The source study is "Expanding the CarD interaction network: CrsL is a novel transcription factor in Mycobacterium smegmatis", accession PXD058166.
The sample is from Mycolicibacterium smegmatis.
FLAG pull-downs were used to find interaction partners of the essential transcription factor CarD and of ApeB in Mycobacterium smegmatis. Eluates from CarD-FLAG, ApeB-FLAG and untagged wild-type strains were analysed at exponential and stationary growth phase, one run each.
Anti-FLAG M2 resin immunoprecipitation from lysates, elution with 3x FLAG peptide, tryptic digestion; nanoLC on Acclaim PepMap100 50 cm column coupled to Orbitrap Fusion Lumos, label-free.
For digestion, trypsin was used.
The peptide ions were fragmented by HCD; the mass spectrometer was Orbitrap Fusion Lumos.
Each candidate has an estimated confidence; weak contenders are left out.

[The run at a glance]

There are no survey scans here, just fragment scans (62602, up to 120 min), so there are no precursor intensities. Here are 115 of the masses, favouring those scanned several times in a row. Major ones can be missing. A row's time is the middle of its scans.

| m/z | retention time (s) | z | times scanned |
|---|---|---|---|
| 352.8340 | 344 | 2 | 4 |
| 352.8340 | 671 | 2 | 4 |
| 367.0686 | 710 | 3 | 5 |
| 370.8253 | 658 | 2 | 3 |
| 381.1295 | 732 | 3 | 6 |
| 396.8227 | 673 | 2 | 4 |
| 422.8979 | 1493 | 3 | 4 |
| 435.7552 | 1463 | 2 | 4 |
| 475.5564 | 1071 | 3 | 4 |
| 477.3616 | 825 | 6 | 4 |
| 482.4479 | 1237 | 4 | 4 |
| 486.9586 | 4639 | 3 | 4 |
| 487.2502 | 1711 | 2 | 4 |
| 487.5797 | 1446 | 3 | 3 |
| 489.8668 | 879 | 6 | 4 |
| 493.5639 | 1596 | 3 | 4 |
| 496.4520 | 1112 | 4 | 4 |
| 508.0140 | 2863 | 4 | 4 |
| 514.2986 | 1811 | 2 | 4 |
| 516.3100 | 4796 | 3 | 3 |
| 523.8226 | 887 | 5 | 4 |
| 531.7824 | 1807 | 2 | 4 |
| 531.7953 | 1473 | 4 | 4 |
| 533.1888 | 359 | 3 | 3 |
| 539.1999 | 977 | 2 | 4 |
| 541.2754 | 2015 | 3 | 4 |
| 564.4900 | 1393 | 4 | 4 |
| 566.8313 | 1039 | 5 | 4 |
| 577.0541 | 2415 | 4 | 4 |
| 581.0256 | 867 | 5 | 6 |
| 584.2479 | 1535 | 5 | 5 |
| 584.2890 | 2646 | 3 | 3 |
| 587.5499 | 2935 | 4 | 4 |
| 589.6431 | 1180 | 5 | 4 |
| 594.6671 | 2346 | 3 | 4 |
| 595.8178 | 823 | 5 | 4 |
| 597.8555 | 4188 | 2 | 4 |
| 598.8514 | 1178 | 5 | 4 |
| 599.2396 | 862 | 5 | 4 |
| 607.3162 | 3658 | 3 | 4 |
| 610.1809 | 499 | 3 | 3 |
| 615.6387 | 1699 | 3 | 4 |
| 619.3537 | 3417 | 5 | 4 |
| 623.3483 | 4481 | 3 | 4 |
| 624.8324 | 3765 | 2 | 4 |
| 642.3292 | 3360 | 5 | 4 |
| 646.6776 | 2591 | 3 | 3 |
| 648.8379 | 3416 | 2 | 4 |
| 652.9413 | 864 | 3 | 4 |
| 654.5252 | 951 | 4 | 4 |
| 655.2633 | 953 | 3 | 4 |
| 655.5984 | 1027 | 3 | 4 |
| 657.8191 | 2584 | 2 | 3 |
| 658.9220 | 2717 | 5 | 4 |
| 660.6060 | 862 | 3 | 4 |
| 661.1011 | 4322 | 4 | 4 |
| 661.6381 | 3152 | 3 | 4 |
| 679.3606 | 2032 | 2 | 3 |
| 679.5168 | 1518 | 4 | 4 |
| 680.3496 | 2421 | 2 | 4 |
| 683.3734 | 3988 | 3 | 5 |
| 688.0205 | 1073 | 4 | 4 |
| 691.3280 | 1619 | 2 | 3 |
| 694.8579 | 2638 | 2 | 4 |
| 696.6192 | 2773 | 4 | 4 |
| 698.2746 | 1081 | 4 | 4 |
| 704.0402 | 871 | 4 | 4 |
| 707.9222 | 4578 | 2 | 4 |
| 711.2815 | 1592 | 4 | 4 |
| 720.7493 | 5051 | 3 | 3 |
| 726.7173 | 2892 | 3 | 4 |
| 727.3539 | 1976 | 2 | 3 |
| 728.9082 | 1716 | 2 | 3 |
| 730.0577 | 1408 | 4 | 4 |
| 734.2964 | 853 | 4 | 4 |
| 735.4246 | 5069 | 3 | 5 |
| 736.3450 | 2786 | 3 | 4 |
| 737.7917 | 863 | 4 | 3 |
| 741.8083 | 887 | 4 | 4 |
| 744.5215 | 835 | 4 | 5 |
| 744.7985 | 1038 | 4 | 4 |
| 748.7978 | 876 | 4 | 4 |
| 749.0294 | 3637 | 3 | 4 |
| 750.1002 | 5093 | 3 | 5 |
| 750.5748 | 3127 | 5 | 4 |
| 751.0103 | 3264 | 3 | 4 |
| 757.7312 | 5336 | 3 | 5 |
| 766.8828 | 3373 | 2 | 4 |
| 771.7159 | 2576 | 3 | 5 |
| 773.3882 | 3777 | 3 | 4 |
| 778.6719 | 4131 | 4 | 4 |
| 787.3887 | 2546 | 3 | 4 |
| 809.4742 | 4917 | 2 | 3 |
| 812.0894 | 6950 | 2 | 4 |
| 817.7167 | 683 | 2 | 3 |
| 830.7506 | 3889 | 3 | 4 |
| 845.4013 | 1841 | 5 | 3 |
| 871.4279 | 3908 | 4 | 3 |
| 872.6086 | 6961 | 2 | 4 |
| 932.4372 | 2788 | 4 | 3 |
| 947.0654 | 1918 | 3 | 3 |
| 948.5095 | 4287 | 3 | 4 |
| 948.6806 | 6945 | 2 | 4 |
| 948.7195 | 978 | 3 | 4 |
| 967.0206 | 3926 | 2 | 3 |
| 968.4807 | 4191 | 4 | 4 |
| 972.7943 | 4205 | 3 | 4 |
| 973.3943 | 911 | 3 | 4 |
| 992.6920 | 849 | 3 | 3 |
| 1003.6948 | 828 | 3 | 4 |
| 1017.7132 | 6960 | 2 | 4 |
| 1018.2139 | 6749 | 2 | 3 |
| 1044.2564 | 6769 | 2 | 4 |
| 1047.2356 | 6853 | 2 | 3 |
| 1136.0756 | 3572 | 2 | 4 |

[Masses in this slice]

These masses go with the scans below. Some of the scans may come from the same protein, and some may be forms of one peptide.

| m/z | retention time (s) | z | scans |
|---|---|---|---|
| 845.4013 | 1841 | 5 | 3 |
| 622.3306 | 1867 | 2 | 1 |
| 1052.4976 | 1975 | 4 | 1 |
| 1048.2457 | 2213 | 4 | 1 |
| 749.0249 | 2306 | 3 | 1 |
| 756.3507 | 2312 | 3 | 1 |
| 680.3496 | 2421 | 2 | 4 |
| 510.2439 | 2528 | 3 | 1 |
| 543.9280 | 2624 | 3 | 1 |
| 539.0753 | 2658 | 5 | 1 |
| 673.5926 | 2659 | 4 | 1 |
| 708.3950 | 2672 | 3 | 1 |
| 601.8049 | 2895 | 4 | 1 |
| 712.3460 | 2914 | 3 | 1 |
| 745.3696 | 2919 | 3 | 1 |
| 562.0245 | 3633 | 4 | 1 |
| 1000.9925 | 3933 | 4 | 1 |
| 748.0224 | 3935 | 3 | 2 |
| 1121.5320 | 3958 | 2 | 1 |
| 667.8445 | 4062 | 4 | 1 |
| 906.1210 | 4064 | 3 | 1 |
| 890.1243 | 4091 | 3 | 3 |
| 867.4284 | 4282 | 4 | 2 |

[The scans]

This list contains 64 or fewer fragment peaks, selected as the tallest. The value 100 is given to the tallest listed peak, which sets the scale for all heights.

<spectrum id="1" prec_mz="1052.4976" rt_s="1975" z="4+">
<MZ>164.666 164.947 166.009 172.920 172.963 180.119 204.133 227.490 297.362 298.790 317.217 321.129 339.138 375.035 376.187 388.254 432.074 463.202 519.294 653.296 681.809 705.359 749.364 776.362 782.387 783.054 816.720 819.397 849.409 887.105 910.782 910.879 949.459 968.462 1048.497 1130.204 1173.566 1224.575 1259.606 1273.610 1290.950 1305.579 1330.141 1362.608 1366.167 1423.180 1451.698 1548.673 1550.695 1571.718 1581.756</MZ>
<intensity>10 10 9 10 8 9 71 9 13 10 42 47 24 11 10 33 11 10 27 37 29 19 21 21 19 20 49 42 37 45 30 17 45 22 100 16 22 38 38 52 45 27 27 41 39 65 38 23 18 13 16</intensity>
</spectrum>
Assigned peaks: 204.133 (y2); 317.217 (y3); 388.254 (y4); 519.294 (y5); 705.359 (y7); 819.397 (y8); 1048.497 (y10); 1305.579 (y12); 653.296 (y12++); 1362.608 (y13); 681.809 (y13++); 1548.673 (y15); 339.138 (b3); 1550.695 (b14); 1273.610 (b24++); 849.409 (b24+++); 1330.141 (b25++); 887.105 (b25+++); 910.782 (b26+++); 1423.180 (b27++); 1451.698 (b28++); 1130.204 (b32+++); 321.129 (b3-H2O); 1571.718 (b30-NH3++)
Leading candidate: SNHGTC(cam)ANQRPIVDAGQRVEAGQVIADGPC(cam)TQNGEMALGK (fairly high, 90%)
Source protein: DNA-directed RNA polymerase subunit beta (rpoB, P60281)

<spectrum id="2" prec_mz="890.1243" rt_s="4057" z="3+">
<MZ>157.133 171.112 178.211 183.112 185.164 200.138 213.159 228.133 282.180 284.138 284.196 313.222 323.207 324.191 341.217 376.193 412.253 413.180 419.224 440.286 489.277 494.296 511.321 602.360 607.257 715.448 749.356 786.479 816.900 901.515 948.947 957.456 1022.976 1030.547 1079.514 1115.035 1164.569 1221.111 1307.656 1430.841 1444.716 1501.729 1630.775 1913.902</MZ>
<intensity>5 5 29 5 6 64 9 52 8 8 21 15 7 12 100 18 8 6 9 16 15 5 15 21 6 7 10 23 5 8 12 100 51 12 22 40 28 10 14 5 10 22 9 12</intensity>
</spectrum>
Assigned peaks: 376.193 (y3); 489.277 (y4); 602.360 (y5); 715.448 (y6); 786.479 (y7); 1030.547 (y9); 1307.656 (y11); 1444.716 (y12); 1501.729 (y13); 1630.775 (y14); 1913.902 (y16); 957.456 (y16++); 1022.976 (y17++); 1079.514 (y18++); 1115.035 (y19++); 1164.569 (y20++); 1221.111 (y21++); 228.133 (b2); 341.217 (b3); 440.286 (b4); 511.321 (b5); 948.947 (y16-NH3++); 323.207 (b3-H2O); 324.191 (b3-NH3); 494.296 (b5-NH3); 200.138 (a2); 313.222 (a3); 171.112 (int(VA)); 185.164 (int(LV-CO)); 213.159 (int(LV)); 284.138 (int(PW)); 284.196 (int(LVA)); 413.180 (int(PWE)); 607.257 (int(PWEGH))
Leading candidate: NLLVAIMPWEGHNYEDAIILSNR (high, 99%)
Source protein: DNA-directed RNA polymerase subunit beta (rpoB, P60281)

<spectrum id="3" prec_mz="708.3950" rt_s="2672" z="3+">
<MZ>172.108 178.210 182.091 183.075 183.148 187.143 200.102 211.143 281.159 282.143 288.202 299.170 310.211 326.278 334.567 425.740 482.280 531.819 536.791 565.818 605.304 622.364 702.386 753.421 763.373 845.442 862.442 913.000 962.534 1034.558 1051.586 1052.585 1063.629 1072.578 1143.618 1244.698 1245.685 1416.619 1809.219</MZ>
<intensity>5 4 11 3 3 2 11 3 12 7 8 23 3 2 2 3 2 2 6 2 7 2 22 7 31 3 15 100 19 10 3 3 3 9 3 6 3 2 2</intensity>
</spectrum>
Assigned peaks: 288.202 (y2); 605.304 (y5); 763.373 (y7); 862.442 (y8); 1072.578 (y10); 536.791 (y10++); 1143.618 (y11); 913.000 (y17++); 962.534 (y18++); 200.102 (b2); 299.170 (b3); 1051.586 (b10); 182.091 (b2-H2O); 183.075 (b2-NH3); 281.159 (b3-H2O); 282.143 (b3-NH3); 1034.558 (b10-NH3); 565.818 (b11-H2O++); 1244.698 (b12-NH3); 622.364 (b12-H2O++); 845.442 (b17-NH3++); 172.108 (a2); 702.386 (precursor-H2O+++); 183.148 (int(PL-CO)); 211.143 (int(PL)); 310.211 (int(VPL)); 1052.585 (b10 M+1)
Leading candidate: QAVPLVRSEAPLVGTGMELR (fairly high, 90%)
Source protein: DNA-directed RNA polymerase subunit beta (rpoB, P60281)

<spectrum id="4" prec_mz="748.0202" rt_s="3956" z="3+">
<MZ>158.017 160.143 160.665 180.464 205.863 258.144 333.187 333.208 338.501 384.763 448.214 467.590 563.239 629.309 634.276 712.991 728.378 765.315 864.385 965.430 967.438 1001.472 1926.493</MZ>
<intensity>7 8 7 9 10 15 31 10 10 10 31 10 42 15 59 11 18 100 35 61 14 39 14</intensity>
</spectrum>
Assigned peaks: 333.187 (y3); 448.214 (y4); 563.239 (y5); 634.276 (y6); 765.315 (y7); 864.385 (y8); 965.430 (y9); 258.144 (b3); 629.309 (b6); 728.378 (b7); 1001.472 (b10)
Leading candidate: TGVIEEVSADYITVMADDGTR (high, 99%)
Source protein: DNA-directed RNA polymerase subunit beta (rpoB, P60281)

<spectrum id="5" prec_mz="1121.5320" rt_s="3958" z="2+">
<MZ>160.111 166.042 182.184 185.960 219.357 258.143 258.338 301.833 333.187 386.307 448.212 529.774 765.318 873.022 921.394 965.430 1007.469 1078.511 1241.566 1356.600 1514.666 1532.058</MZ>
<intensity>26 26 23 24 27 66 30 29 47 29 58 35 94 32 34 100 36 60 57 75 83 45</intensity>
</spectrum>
The same neutral mass as scan 4, in a different charge state and at about the same time. The peaks in common include scan 4's b3, y3, y4, y7 and y9.
Assigned peaks: 333.187 (y3); 448.212 (y4); 765.318 (y7); 965.430 (y9); 1078.511 (y10); 1241.566 (y11); 1356.600 (y12); 1514.666 (y14); 258.143 (b3)
Leading candidate: TGVIEEVSADYITVMADDGTR (fairly high, 90%)
Source protein: DNA-directed RNA polymerase subunit beta (rpoB, P60281)

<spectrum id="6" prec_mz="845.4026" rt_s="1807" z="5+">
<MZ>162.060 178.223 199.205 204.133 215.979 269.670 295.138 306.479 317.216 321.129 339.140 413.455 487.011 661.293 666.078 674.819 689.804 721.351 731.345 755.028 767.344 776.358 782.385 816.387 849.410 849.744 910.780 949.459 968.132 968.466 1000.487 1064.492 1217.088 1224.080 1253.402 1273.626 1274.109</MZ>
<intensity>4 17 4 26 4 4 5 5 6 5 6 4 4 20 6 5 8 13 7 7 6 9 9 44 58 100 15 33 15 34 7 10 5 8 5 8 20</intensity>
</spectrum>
Against scan 1, this peptide measures about 16.02 Da heavier. The peaks in common include that scan's b3, b24+++, b26+++, y2 and y3. Moved by the same mass, divided by the ion's charge: that scan's y10 to 1064.492, y12++ to 661.293, y13++ to 689.804.
Assigned peaks: 204.133 (y2); 317.216 (y3); 721.351 (y7); 1064.492 (y10); 661.293 (y12++); 689.804 (y13++); 339.140 (b3); 1224.080 (b23++); 816.387 (b23+++); 849.410 (b24+++); 910.780 (b26+++); 968.132 (b28+++); 1000.487 (b29+++); 321.129 (b3-H2O); 767.344 (b14-NH3++); 849.744 (b24+++ M+1); 968.466 (b28+++ M+1)
Leading candidate: SNHGTC(cam)ANQRPIVDAGQRVEAGQVIADGPC(cam)TQNGEM(ox)ALGK (fairly high, 90%)
Source protein: DNA-directed RNA polymerase subunit beta (rpoB, P60281)

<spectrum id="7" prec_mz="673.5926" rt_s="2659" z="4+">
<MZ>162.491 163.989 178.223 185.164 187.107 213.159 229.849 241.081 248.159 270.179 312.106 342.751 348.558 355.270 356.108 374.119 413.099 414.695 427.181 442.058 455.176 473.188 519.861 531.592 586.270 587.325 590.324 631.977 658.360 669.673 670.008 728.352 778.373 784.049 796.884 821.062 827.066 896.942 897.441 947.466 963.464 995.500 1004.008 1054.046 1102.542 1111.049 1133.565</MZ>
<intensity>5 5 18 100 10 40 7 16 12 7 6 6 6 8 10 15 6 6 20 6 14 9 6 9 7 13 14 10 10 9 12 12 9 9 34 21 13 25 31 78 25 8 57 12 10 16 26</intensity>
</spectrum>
Assigned peaks: 248.159 (y2); 590.324 (y5); 728.352 (y12++); 796.884 (y13++); 531.592 (y13+++); 896.942 (y15++); 631.977 (y16+++); 1004.008 (y17++); 669.673 (y17+++); 1111.049 (y19++); 784.049 (y20+++); 827.066 (y21+++); 213.159 (b2); 586.270 (b5); 995.500 (y17-NH3++); 1102.542 (y19-NH3++); 185.164 (a2); 356.108 (int(EED-H2O)); 374.119 (int(EED)); 473.188 (int(VEED)); 670.008 (y17+++ M+1); 897.441 (y15++ M+1)
Leading candidate: LVEEDVLTSIHIEEHEIDARDTK (high, 99%)
Source protein: DNA-directed RNA polymerase subunit beta (rpoB, P60281)
Looks chimeric with: VIGLSSMAGIAGNR, 2+, precursor 673.37. Ions: 270.179 (b3); 587.325 (y6); 658.360 (y7); 963.464 (y10); 1133.565 (y12)

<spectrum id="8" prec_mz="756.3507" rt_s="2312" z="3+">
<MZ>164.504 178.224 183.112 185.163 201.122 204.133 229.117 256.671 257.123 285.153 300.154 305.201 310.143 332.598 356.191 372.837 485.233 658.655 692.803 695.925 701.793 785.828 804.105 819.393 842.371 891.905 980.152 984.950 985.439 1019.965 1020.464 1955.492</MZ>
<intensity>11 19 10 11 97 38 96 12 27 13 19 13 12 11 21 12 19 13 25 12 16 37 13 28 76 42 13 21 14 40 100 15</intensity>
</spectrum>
Assigned peaks: 204.133 (y2); 692.803 (y13++); 785.828 (y15++); 842.371 (y16++); 891.905 (y17++); 1019.965 (y20++); 229.117 (b2); 300.154 (b3); 485.233 (b5); 201.122 (a2); 257.123 (int(AGQ)); 285.153 (int(GQV)); 356.191 (int(AGQV))
Leading candidate: VEAGQVIADGPC(cam)TQNGEMALGK + a sodium ion in place of a proton (+21.982 Da) (site open) (low, 40%) or none of these (low, 60%)
Source protein: DNA-directed RNA polymerase subunit beta (rpoB, P60281), if the peptide is right

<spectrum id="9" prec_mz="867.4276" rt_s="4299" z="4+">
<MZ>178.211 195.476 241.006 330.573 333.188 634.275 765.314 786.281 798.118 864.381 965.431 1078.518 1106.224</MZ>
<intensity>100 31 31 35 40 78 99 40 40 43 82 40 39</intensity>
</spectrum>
Compared with scan 5, this peptide measures about 1224.63 Da heavier. Shared peaks include scan 5's y3, y7, y9 and y10.
Assigned peaks: 333.188 (y3); 634.275 (y6); 765.314 (y7); 864.381 (y8); 965.431 (y9); 1078.518 (y10)
Leading candidate: AAIDAGDVVVADKTGVIEEVSADYITVMADDGTR (low, 60%) or none of these (low, 40%)
Source protein: DNA-directed RNA polymerase subunit beta (rpoB, P60281), if the peptide is right

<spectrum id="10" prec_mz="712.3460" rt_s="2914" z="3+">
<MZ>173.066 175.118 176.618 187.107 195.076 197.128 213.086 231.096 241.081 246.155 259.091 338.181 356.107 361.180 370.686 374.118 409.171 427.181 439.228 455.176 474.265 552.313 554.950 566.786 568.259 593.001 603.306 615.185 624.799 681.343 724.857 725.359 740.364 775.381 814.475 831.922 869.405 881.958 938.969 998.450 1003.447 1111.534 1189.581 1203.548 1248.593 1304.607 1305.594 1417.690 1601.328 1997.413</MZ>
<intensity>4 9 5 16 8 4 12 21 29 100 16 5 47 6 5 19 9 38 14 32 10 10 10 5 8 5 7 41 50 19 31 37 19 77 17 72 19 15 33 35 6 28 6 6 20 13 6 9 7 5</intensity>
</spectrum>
Assigned peaks: 175.118 (y1); 246.155 (y2); 361.180 (y3); 474.265 (y4); 603.306 (y5); 740.364 (y6); 370.686 (y6++); 869.405 (y7); 998.450 (y8); 1111.534 (y9); 1248.593 (y10); 624.799 (y10++); 681.343 (y11++); 724.857 (y12++); 775.381 (y13++); 831.922 (y14++); 938.969 (y16++); 259.091 (b2); 374.118 (b3); 241.081 (b2-H2O); 356.107 (b3-H2O); 455.176 (b4-H2O); 568.259 (b5-H2O); 231.096 (a2); 338.181 (int(SIH)); 439.228 (int(TSIH)); 725.359 (y12++ M+1)
Leading candidate: EEDVLTSIHIEEHEIDAR (high, 99%)
Source protein: DNA-directed RNA polymerase subunit beta (rpoB, P60281)

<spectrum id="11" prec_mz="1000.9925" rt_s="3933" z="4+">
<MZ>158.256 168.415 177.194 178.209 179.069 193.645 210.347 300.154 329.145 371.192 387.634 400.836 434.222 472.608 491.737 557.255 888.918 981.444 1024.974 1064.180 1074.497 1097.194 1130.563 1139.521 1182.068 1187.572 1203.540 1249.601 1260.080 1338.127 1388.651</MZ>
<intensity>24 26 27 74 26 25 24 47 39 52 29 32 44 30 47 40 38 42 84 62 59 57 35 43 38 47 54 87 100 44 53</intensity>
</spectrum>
Assigned peaks: 434.222 (y7++); 491.737 (y8++); 981.444 (y17++); 1024.974 (y18++); 1074.497 (y19++); 1203.540 (y21++); 1260.080 (y22++); 1338.127 (y24++); 1388.651 (y25++); 371.192 (b4); 300.154 (int(AID))
Leading candidate: AAIDAGDVVVADKTGVIEEVSADYITVMADDGTRQSYR (fairly high, 90%)
Source protein: DNA-directed RNA polymerase subunit beta (rpoB, P60281)

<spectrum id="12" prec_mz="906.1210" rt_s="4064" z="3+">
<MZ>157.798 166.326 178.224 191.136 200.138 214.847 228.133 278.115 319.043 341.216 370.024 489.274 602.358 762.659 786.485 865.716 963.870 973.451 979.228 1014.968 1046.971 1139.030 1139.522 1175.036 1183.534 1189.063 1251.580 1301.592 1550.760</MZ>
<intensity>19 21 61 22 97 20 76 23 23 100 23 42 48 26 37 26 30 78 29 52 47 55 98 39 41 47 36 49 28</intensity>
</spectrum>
Assigned peaks: 489.274 (y4); 602.358 (y5); 786.485 (y7); 973.451 (y16++); 1046.971 (y17++); 1139.030 (y19++); 228.133 (b2); 341.216 (b3); 1014.968 (y17-CH4SO++); 200.138 (a2); 1139.522 (y19++ M+1)
Leading candidate: NLLVAIM(ox)PW(diox)EGHNYEDAIILSNR (very low, 35%) or none of these (medium, 65%)
Source protein: DNA-directed RNA polymerase subunit beta (rpoB, P60281), if the peptide is right

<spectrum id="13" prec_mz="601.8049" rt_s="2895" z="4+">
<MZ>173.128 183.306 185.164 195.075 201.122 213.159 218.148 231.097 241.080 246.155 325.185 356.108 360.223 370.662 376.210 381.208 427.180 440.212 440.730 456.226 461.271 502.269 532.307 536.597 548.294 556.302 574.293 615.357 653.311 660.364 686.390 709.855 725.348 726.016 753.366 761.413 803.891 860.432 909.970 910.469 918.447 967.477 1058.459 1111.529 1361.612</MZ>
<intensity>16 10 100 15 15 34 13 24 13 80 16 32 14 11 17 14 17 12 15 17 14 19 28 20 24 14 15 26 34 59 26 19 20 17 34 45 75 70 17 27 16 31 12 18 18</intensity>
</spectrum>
Compared with scan 10, this peptide measures about 269.17 Da heavier. Recurring here: that scan's y2 and y9. Moved by the same mass, divided by the ion's charge: scan 10's y13++ to 909.970 (y15++ here).
Assigned peaks: 246.155 (y2); 1111.529 (y9); 653.311 (y10++); 709.855 (y11++); 753.366 (y12++); 803.891 (y13++); 860.432 (y14++); 909.970 (y15++); 967.477 (y16++); 213.159 (b2); 185.164 (a2); 173.128 (int(SI-CO)); 201.122 (int(SI)); 910.469 (y15++ M+1)
Leading candidate: LVEEDVLTSIH(cam)IEEHEIDAR (medium, 65%) or LVEEDVLTSIHIEEH(cam)EIDAR (very low, 5%) or none of these (very low, 30%)
Source protein: DNA-directed RNA polymerase subunit beta (rpoB, P60281), if the peptide is right

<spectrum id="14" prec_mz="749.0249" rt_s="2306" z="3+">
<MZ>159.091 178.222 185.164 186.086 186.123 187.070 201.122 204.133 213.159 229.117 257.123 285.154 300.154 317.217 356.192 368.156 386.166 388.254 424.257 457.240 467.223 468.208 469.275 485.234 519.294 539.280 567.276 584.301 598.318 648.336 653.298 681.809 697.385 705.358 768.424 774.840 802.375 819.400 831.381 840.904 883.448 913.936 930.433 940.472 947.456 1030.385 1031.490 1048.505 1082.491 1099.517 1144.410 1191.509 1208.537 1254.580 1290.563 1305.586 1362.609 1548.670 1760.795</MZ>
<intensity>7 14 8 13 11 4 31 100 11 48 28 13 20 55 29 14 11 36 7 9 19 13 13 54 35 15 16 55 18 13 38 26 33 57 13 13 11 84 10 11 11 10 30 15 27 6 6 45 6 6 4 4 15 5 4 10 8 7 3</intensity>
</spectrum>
Compared with scan 1, the neutral mass is about 1961.91 Da lighter. The peaks in common include scan 1's y7, y8, y10, y12, y12++, y13, y13++ and y15.
Assigned peaks: 204.133 (y2); 317.217 (y3); 388.254 (y4); 519.294 (y5); 648.336 (y6); 705.358 (y7); 819.400 (y8); 947.456 (y9); 1048.505 (y10); 1208.537 (y11); 1305.586 (y12); 653.298 (y12++); 1362.609 (y13); 681.809 (y13++); 1548.670 (y15); 774.840 (y15++); 831.381 (y16++); 229.117 (b2); 300.154 (b3); 485.234 (b5); 584.301 (b6); 697.385 (b7); 768.424 (b8); 883.448 (b9); 940.472 (b10); 186.123 (y2-H2O); 802.375 (y8-NH3); 930.433 (y9-NH3); 1191.509 (y11-NH3); 467.223 (b5-H2O); 468.208 (b5-NH3); 567.276 (b6-NH3); 201.122 (a2); 457.240 (a5); 185.164 (int(VI-CO)); 186.086 (int(GQ)); 187.070 (int(AD)); 213.159 (int(VI)); 257.123 (int(AGQ)); 285.154 (int(GQV)); 356.192 (int(AGQV)); 386.166 (int(EAGQ))
Leading candidate: VEAGQVIADGPC(cam)TQNGEMALGK (high, 99%)
Source protein: DNA-directed RNA polymerase subunit beta (rpoB, P60281)

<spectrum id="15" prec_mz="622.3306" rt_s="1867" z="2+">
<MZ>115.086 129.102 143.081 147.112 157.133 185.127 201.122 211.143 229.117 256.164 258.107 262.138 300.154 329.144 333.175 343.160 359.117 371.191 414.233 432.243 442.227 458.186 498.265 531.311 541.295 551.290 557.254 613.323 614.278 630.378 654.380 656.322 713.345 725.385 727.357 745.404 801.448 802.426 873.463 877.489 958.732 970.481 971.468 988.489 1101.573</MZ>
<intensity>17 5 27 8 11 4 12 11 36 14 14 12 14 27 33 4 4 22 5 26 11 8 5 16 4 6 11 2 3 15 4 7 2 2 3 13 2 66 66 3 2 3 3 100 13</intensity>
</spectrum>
Assigned peaks: 147.112 (y1); 262.138 (y2); 333.175 (y3); 432.243 (y4); 531.311 (y5); 630.378 (y6); 745.404 (y7); 802.426 (y8); 873.463 (y9); 988.489 (y10); 1101.573 (y11); 551.290 (y11++); 143.081 (b2); 256.164 (b3); 371.191 (b4); 442.227 (b5); 614.278 (b7); 713.345 (b8); 129.102 (y1-H2O); 414.233 (y4-H2O); 970.481 (y10-H2O); 971.468 (y10-NH3); 115.086 (a2); 613.323 (precursor-H2O++); 157.133 (int(AI-CO)); 185.127 (int(AI)); 201.122 (int(ID-CO)); 229.117 (int(ID)); 300.154 (int(AID)); 343.160 (int(AGDV)); 359.117 (int(DAGD))
Leading candidate: AAIDAGDVVVADK (high, 99%)
Source protein: DNA-directed RNA polymerase subunit beta (rpoB, P60281)

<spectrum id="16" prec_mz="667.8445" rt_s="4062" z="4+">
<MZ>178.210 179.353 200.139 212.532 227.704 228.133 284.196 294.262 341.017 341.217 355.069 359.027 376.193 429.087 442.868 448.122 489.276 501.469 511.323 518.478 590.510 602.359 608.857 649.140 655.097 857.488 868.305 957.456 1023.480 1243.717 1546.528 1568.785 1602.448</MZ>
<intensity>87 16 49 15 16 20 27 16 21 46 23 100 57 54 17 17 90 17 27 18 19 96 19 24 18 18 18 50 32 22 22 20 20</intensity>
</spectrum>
Same neutral mass as scan 2, at another charge and at about the same time. Shared peaks include that scan's b2, b3, b5, y3, y4, y5 and y16++.
Assigned peaks: 376.193 (y3); 489.276 (y4); 602.359 (y5); 957.456 (y16++); 228.133 (b2); 341.217 (b3); 511.323 (b5); 200.139 (a2); 284.196 (int(LVA))
Leading candidate: NLLVAIMPWEGHNYEDAIILSNR (fairly high, 90%)
Source protein: DNA-directed RNA polymerase subunit beta (rpoB, P60281)

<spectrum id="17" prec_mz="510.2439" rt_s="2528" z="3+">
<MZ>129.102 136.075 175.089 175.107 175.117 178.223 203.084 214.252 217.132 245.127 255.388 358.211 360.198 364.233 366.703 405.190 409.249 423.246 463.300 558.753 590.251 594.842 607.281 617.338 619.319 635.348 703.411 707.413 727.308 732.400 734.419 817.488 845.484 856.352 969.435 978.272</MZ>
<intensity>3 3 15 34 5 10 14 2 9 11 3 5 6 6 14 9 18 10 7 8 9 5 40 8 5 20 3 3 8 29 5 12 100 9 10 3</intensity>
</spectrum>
Assigned peaks: 175.117 (y1); 360.198 (y3); 590.251 (y5); 727.308 (y6); 856.352 (y7); 969.435 (y8); 558.753 (y9++); 607.281 (y10++); 405.190 (y10+++); 203.084 (b2); 175.089 (a2); 358.211 (int(IPF))
Leading candidate: AMIPFLEHDDANR (high, 99%)
Source protein: DNA-directed RNA polymerase subunit beta (rpoB, P60281)

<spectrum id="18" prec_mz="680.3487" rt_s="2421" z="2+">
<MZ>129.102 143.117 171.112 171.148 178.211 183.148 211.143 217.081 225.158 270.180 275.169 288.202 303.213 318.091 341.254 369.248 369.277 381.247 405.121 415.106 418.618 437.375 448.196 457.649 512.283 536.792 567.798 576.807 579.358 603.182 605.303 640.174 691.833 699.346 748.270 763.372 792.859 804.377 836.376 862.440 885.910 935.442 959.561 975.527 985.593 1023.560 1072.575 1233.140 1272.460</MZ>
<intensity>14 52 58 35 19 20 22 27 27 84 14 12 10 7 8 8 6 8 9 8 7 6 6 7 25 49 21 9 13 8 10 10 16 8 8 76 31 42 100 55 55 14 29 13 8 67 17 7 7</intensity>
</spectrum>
Relative to scan 3, the neutral mass is about 763.48 Da lighter. The peaks in common include that scan's y2, y5, y7, y8, y10 and y10++.
Assigned peaks: 288.202 (y2); 605.303 (y5); 763.372 (y7); 862.440 (y8); 975.527 (y9); 1072.575 (y10); 536.792 (y10++); 217.081 (b2); 381.247 (int(APLV))
Leading candidate: SEAPLVGTGMELR (high, 99%)
Source protein: DNA-directed RNA polymerase subunit beta (rpoB, P60281)
Looks chimeric with: GLVVSSDDDEPVTM(ox)YLRK, 3+, precursor 680.67. Ions: 171.112 (b2); 270.180 (b3); 303.213 (y2); 369.248 (b4); 579.358 (y4); 1023.560 (y8)

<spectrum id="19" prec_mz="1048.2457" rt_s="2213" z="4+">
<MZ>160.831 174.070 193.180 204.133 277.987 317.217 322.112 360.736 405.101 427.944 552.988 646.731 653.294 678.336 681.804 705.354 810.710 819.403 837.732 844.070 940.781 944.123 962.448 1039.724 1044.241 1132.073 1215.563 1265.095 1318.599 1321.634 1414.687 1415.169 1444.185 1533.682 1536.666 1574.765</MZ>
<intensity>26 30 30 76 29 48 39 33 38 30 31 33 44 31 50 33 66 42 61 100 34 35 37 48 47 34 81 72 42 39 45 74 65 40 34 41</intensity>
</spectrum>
Assigned peaks: no assignments
Leading candidate: not identified

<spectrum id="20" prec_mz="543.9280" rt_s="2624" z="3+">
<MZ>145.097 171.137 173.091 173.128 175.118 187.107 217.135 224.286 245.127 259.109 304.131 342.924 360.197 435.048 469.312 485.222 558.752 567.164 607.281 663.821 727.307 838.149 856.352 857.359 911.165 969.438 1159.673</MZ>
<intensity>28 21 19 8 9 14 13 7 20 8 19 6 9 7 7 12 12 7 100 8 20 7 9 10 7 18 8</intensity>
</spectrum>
Compared with scan 17, this peptide measures about 101.05 Da heavier. Shared peaks include scan 17's y1, y3, y6, y7, y8, y9++ and y10++. Moved by the same mass: scan 17's b2 to 304.131 (b3 here).
Assigned peaks: 175.118 (y1); 360.197 (y3); 727.307 (y6); 856.352 (y7); 969.438 (y8); 485.222 (y8++); 558.752 (y9++); 607.281 (y10++); 663.821 (y11++); 173.091 (b2); 304.131 (b3); 145.097 (a2); 217.135 (int(PF-CO)); 245.127 (int(PF))
Leading candidate: TAMIPFLEHDDANR (high, 99%)
Source protein: DNA-directed RNA polymerase subunit beta (rpoB, P60281)

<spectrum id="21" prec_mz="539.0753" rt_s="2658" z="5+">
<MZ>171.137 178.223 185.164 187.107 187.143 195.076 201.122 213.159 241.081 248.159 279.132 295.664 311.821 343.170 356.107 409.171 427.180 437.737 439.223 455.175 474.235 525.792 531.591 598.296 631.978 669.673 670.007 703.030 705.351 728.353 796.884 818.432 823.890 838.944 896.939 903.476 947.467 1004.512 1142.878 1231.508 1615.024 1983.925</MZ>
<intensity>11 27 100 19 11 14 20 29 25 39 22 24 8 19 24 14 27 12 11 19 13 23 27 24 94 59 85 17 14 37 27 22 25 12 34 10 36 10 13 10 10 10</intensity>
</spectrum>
Same neutral mass as scan 7, at another charge and at about the same time. Recurring here: that scan's b2, y2, y12++, y13++, y13+++, y15++, y16+++ and y17+++.
Assigned peaks: 248.159 (y2); 295.664 (y5++); 705.351 (y6); 818.432 (y7); 947.467 (y8); 728.353 (y12++); 796.884 (y13++); 531.591 (y13+++); 896.939 (y15++); 598.296 (y15+++); 631.978 (y16+++); 669.673 (y17+++); 213.159 (b2); 185.164 (a2); 201.122 (int(SI)); 343.170 (int(DAR)); 670.007 (y17+++ M+1)
Leading candidate: LVEEDVLTSIHIEEHEIDARDTK (high, 99%)
Source protein: DNA-directed RNA polymerase subunit beta (rpoB, P60281)

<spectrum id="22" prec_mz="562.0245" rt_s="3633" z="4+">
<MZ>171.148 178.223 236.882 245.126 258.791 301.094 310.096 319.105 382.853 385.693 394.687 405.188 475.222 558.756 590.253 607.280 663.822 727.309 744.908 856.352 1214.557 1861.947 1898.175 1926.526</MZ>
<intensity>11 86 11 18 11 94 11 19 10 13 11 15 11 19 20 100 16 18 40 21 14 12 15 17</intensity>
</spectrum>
Against scan 20, the neutral mass is about 615.31 Da heavier. Recurring here: that scan's y6, y7, y9++, y10++ and y11++.
Assigned peaks: 475.222 (y4); 590.253 (y5); 727.309 (y6); 856.352 (y7); 558.756 (y9++); 607.280 (y10++); 405.188 (y10+++); 663.822 (y11++)
Leading candidate: QMVSVATAMIPFLEHDDANR (fairly high, 90%)
Source protein: DNA-directed RNA polymerase subunit beta (rpoB, P60281)

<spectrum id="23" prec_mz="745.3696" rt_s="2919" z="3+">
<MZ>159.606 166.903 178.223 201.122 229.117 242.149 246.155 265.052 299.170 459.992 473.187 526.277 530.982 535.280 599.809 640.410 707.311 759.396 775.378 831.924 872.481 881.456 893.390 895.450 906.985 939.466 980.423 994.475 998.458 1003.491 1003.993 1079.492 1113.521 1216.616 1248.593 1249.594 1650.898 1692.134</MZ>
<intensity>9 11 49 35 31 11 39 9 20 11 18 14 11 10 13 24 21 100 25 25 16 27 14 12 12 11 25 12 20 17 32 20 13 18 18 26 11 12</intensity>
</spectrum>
Against scan 10, the neutral mass is about 99.07 Da heavier. Recurring here: that scan's y2, y8, y10, y13++ and y14++. Moved by the same mass: scan 10's b3 to 473.187 (b4 here).
Assigned peaks: 246.155 (y2); 998.458 (y8); 1248.593 (y10); 775.378 (y13++); 831.924 (y14++); 881.456 (y15++); 1003.491 (y17++); 229.117 (b2); 473.187 (b4); 201.122 (a2); 1003.993 (y17++ M+1); 1249.594 (y10 M+1)
Leading candidate: VEEDVLTSIHIEEHEIDAR (fairly high, 90%)
Source protein: DNA-directed RNA polymerase subunit beta (rpoB, P60281)

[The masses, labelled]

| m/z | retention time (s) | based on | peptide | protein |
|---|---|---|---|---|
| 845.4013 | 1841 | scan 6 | SNHGTC(cam)ANQRPIVDAGQRVEAGQVIADGPC(cam)TQNGEM(ox)ALGK | rpoB |
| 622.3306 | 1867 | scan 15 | AAIDAGDVVVADK | rpoB |
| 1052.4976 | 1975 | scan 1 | SNHGTC(cam)ANQRPIVDAGQRVEAGQVIADGPC(cam)TQNGEMALGK | rpoB |
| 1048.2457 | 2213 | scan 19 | unassigned | - |
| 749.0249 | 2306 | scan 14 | VEAGQVIADGPC(cam)TQNGEMALGK | rpoB |
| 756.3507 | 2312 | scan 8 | VEAGQVIADGPC(cam)TQNGEMALGK, carrying a sodium ion in place of a proton (+21.982 Da) at an undetermined site (only a guess) | rpoB, if the peptide is right |
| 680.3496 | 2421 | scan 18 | SEAPLVGTGMELR | rpoB |
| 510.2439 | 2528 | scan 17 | AMIPFLEHDDANR | rpoB |
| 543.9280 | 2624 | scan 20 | TAMIPFLEHDDANR | rpoB |
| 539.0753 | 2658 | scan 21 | LVEEDVLTSIHIEEHEIDARDTK | rpoB |
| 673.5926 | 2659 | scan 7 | LVEEDVLTSIHIEEHEIDARDTK | rpoB |
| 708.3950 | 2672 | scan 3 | QAVPLVRSEAPLVGTGMELR | rpoB |
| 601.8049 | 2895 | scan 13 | LVEEDVLTSIH(cam)IEEHEIDAR (uncertain) | rpoB, if the peptide is right |
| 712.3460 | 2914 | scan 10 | EEDVLTSIHIEEHEIDAR | rpoB |
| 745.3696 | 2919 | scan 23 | VEEDVLTSIHIEEHEIDAR | rpoB |
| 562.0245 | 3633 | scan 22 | QMVSVATAMIPFLEHDDANR | rpoB |
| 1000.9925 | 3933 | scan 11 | AAIDAGDVVVADKTGVIEEVSADYITVMADDGTRQSYR | rpoB |
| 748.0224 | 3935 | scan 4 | TGVIEEVSADYITVMADDGTR | rpoB |
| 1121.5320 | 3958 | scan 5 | TGVIEEVSADYITVMADDGTR | rpoB |
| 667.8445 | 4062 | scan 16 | NLLVAIMPWEGHNYEDAIILSNR | rpoB |
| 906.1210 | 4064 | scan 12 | NLLVAIM(ox)PW(diox)EGHNYEDAIILSNR (only a guess) | rpoB, if the peptide is right |
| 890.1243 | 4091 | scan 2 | NLLVAIMPWEGHNYEDAIILSNR | rpoB |
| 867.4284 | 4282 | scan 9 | AAIDAGDVVVADKTGVIEEVSADYITVMADDGTR (uncertain) | rpoB, if the peptide is right |

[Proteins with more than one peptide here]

- Scans 1, 2, 3, 4, 5, 6, 7, 10, 11, 14, 15, 16, 17, 18, 20, 21, 22 and 23: 14 peptides of DNA-directed RNA polymerase subunit beta (rpoB, P60281). These scans cover residues 576-595, 605-662 and 669-754 of its 1169 residues. Scans 8, 9, 12 and 13 may belong here too.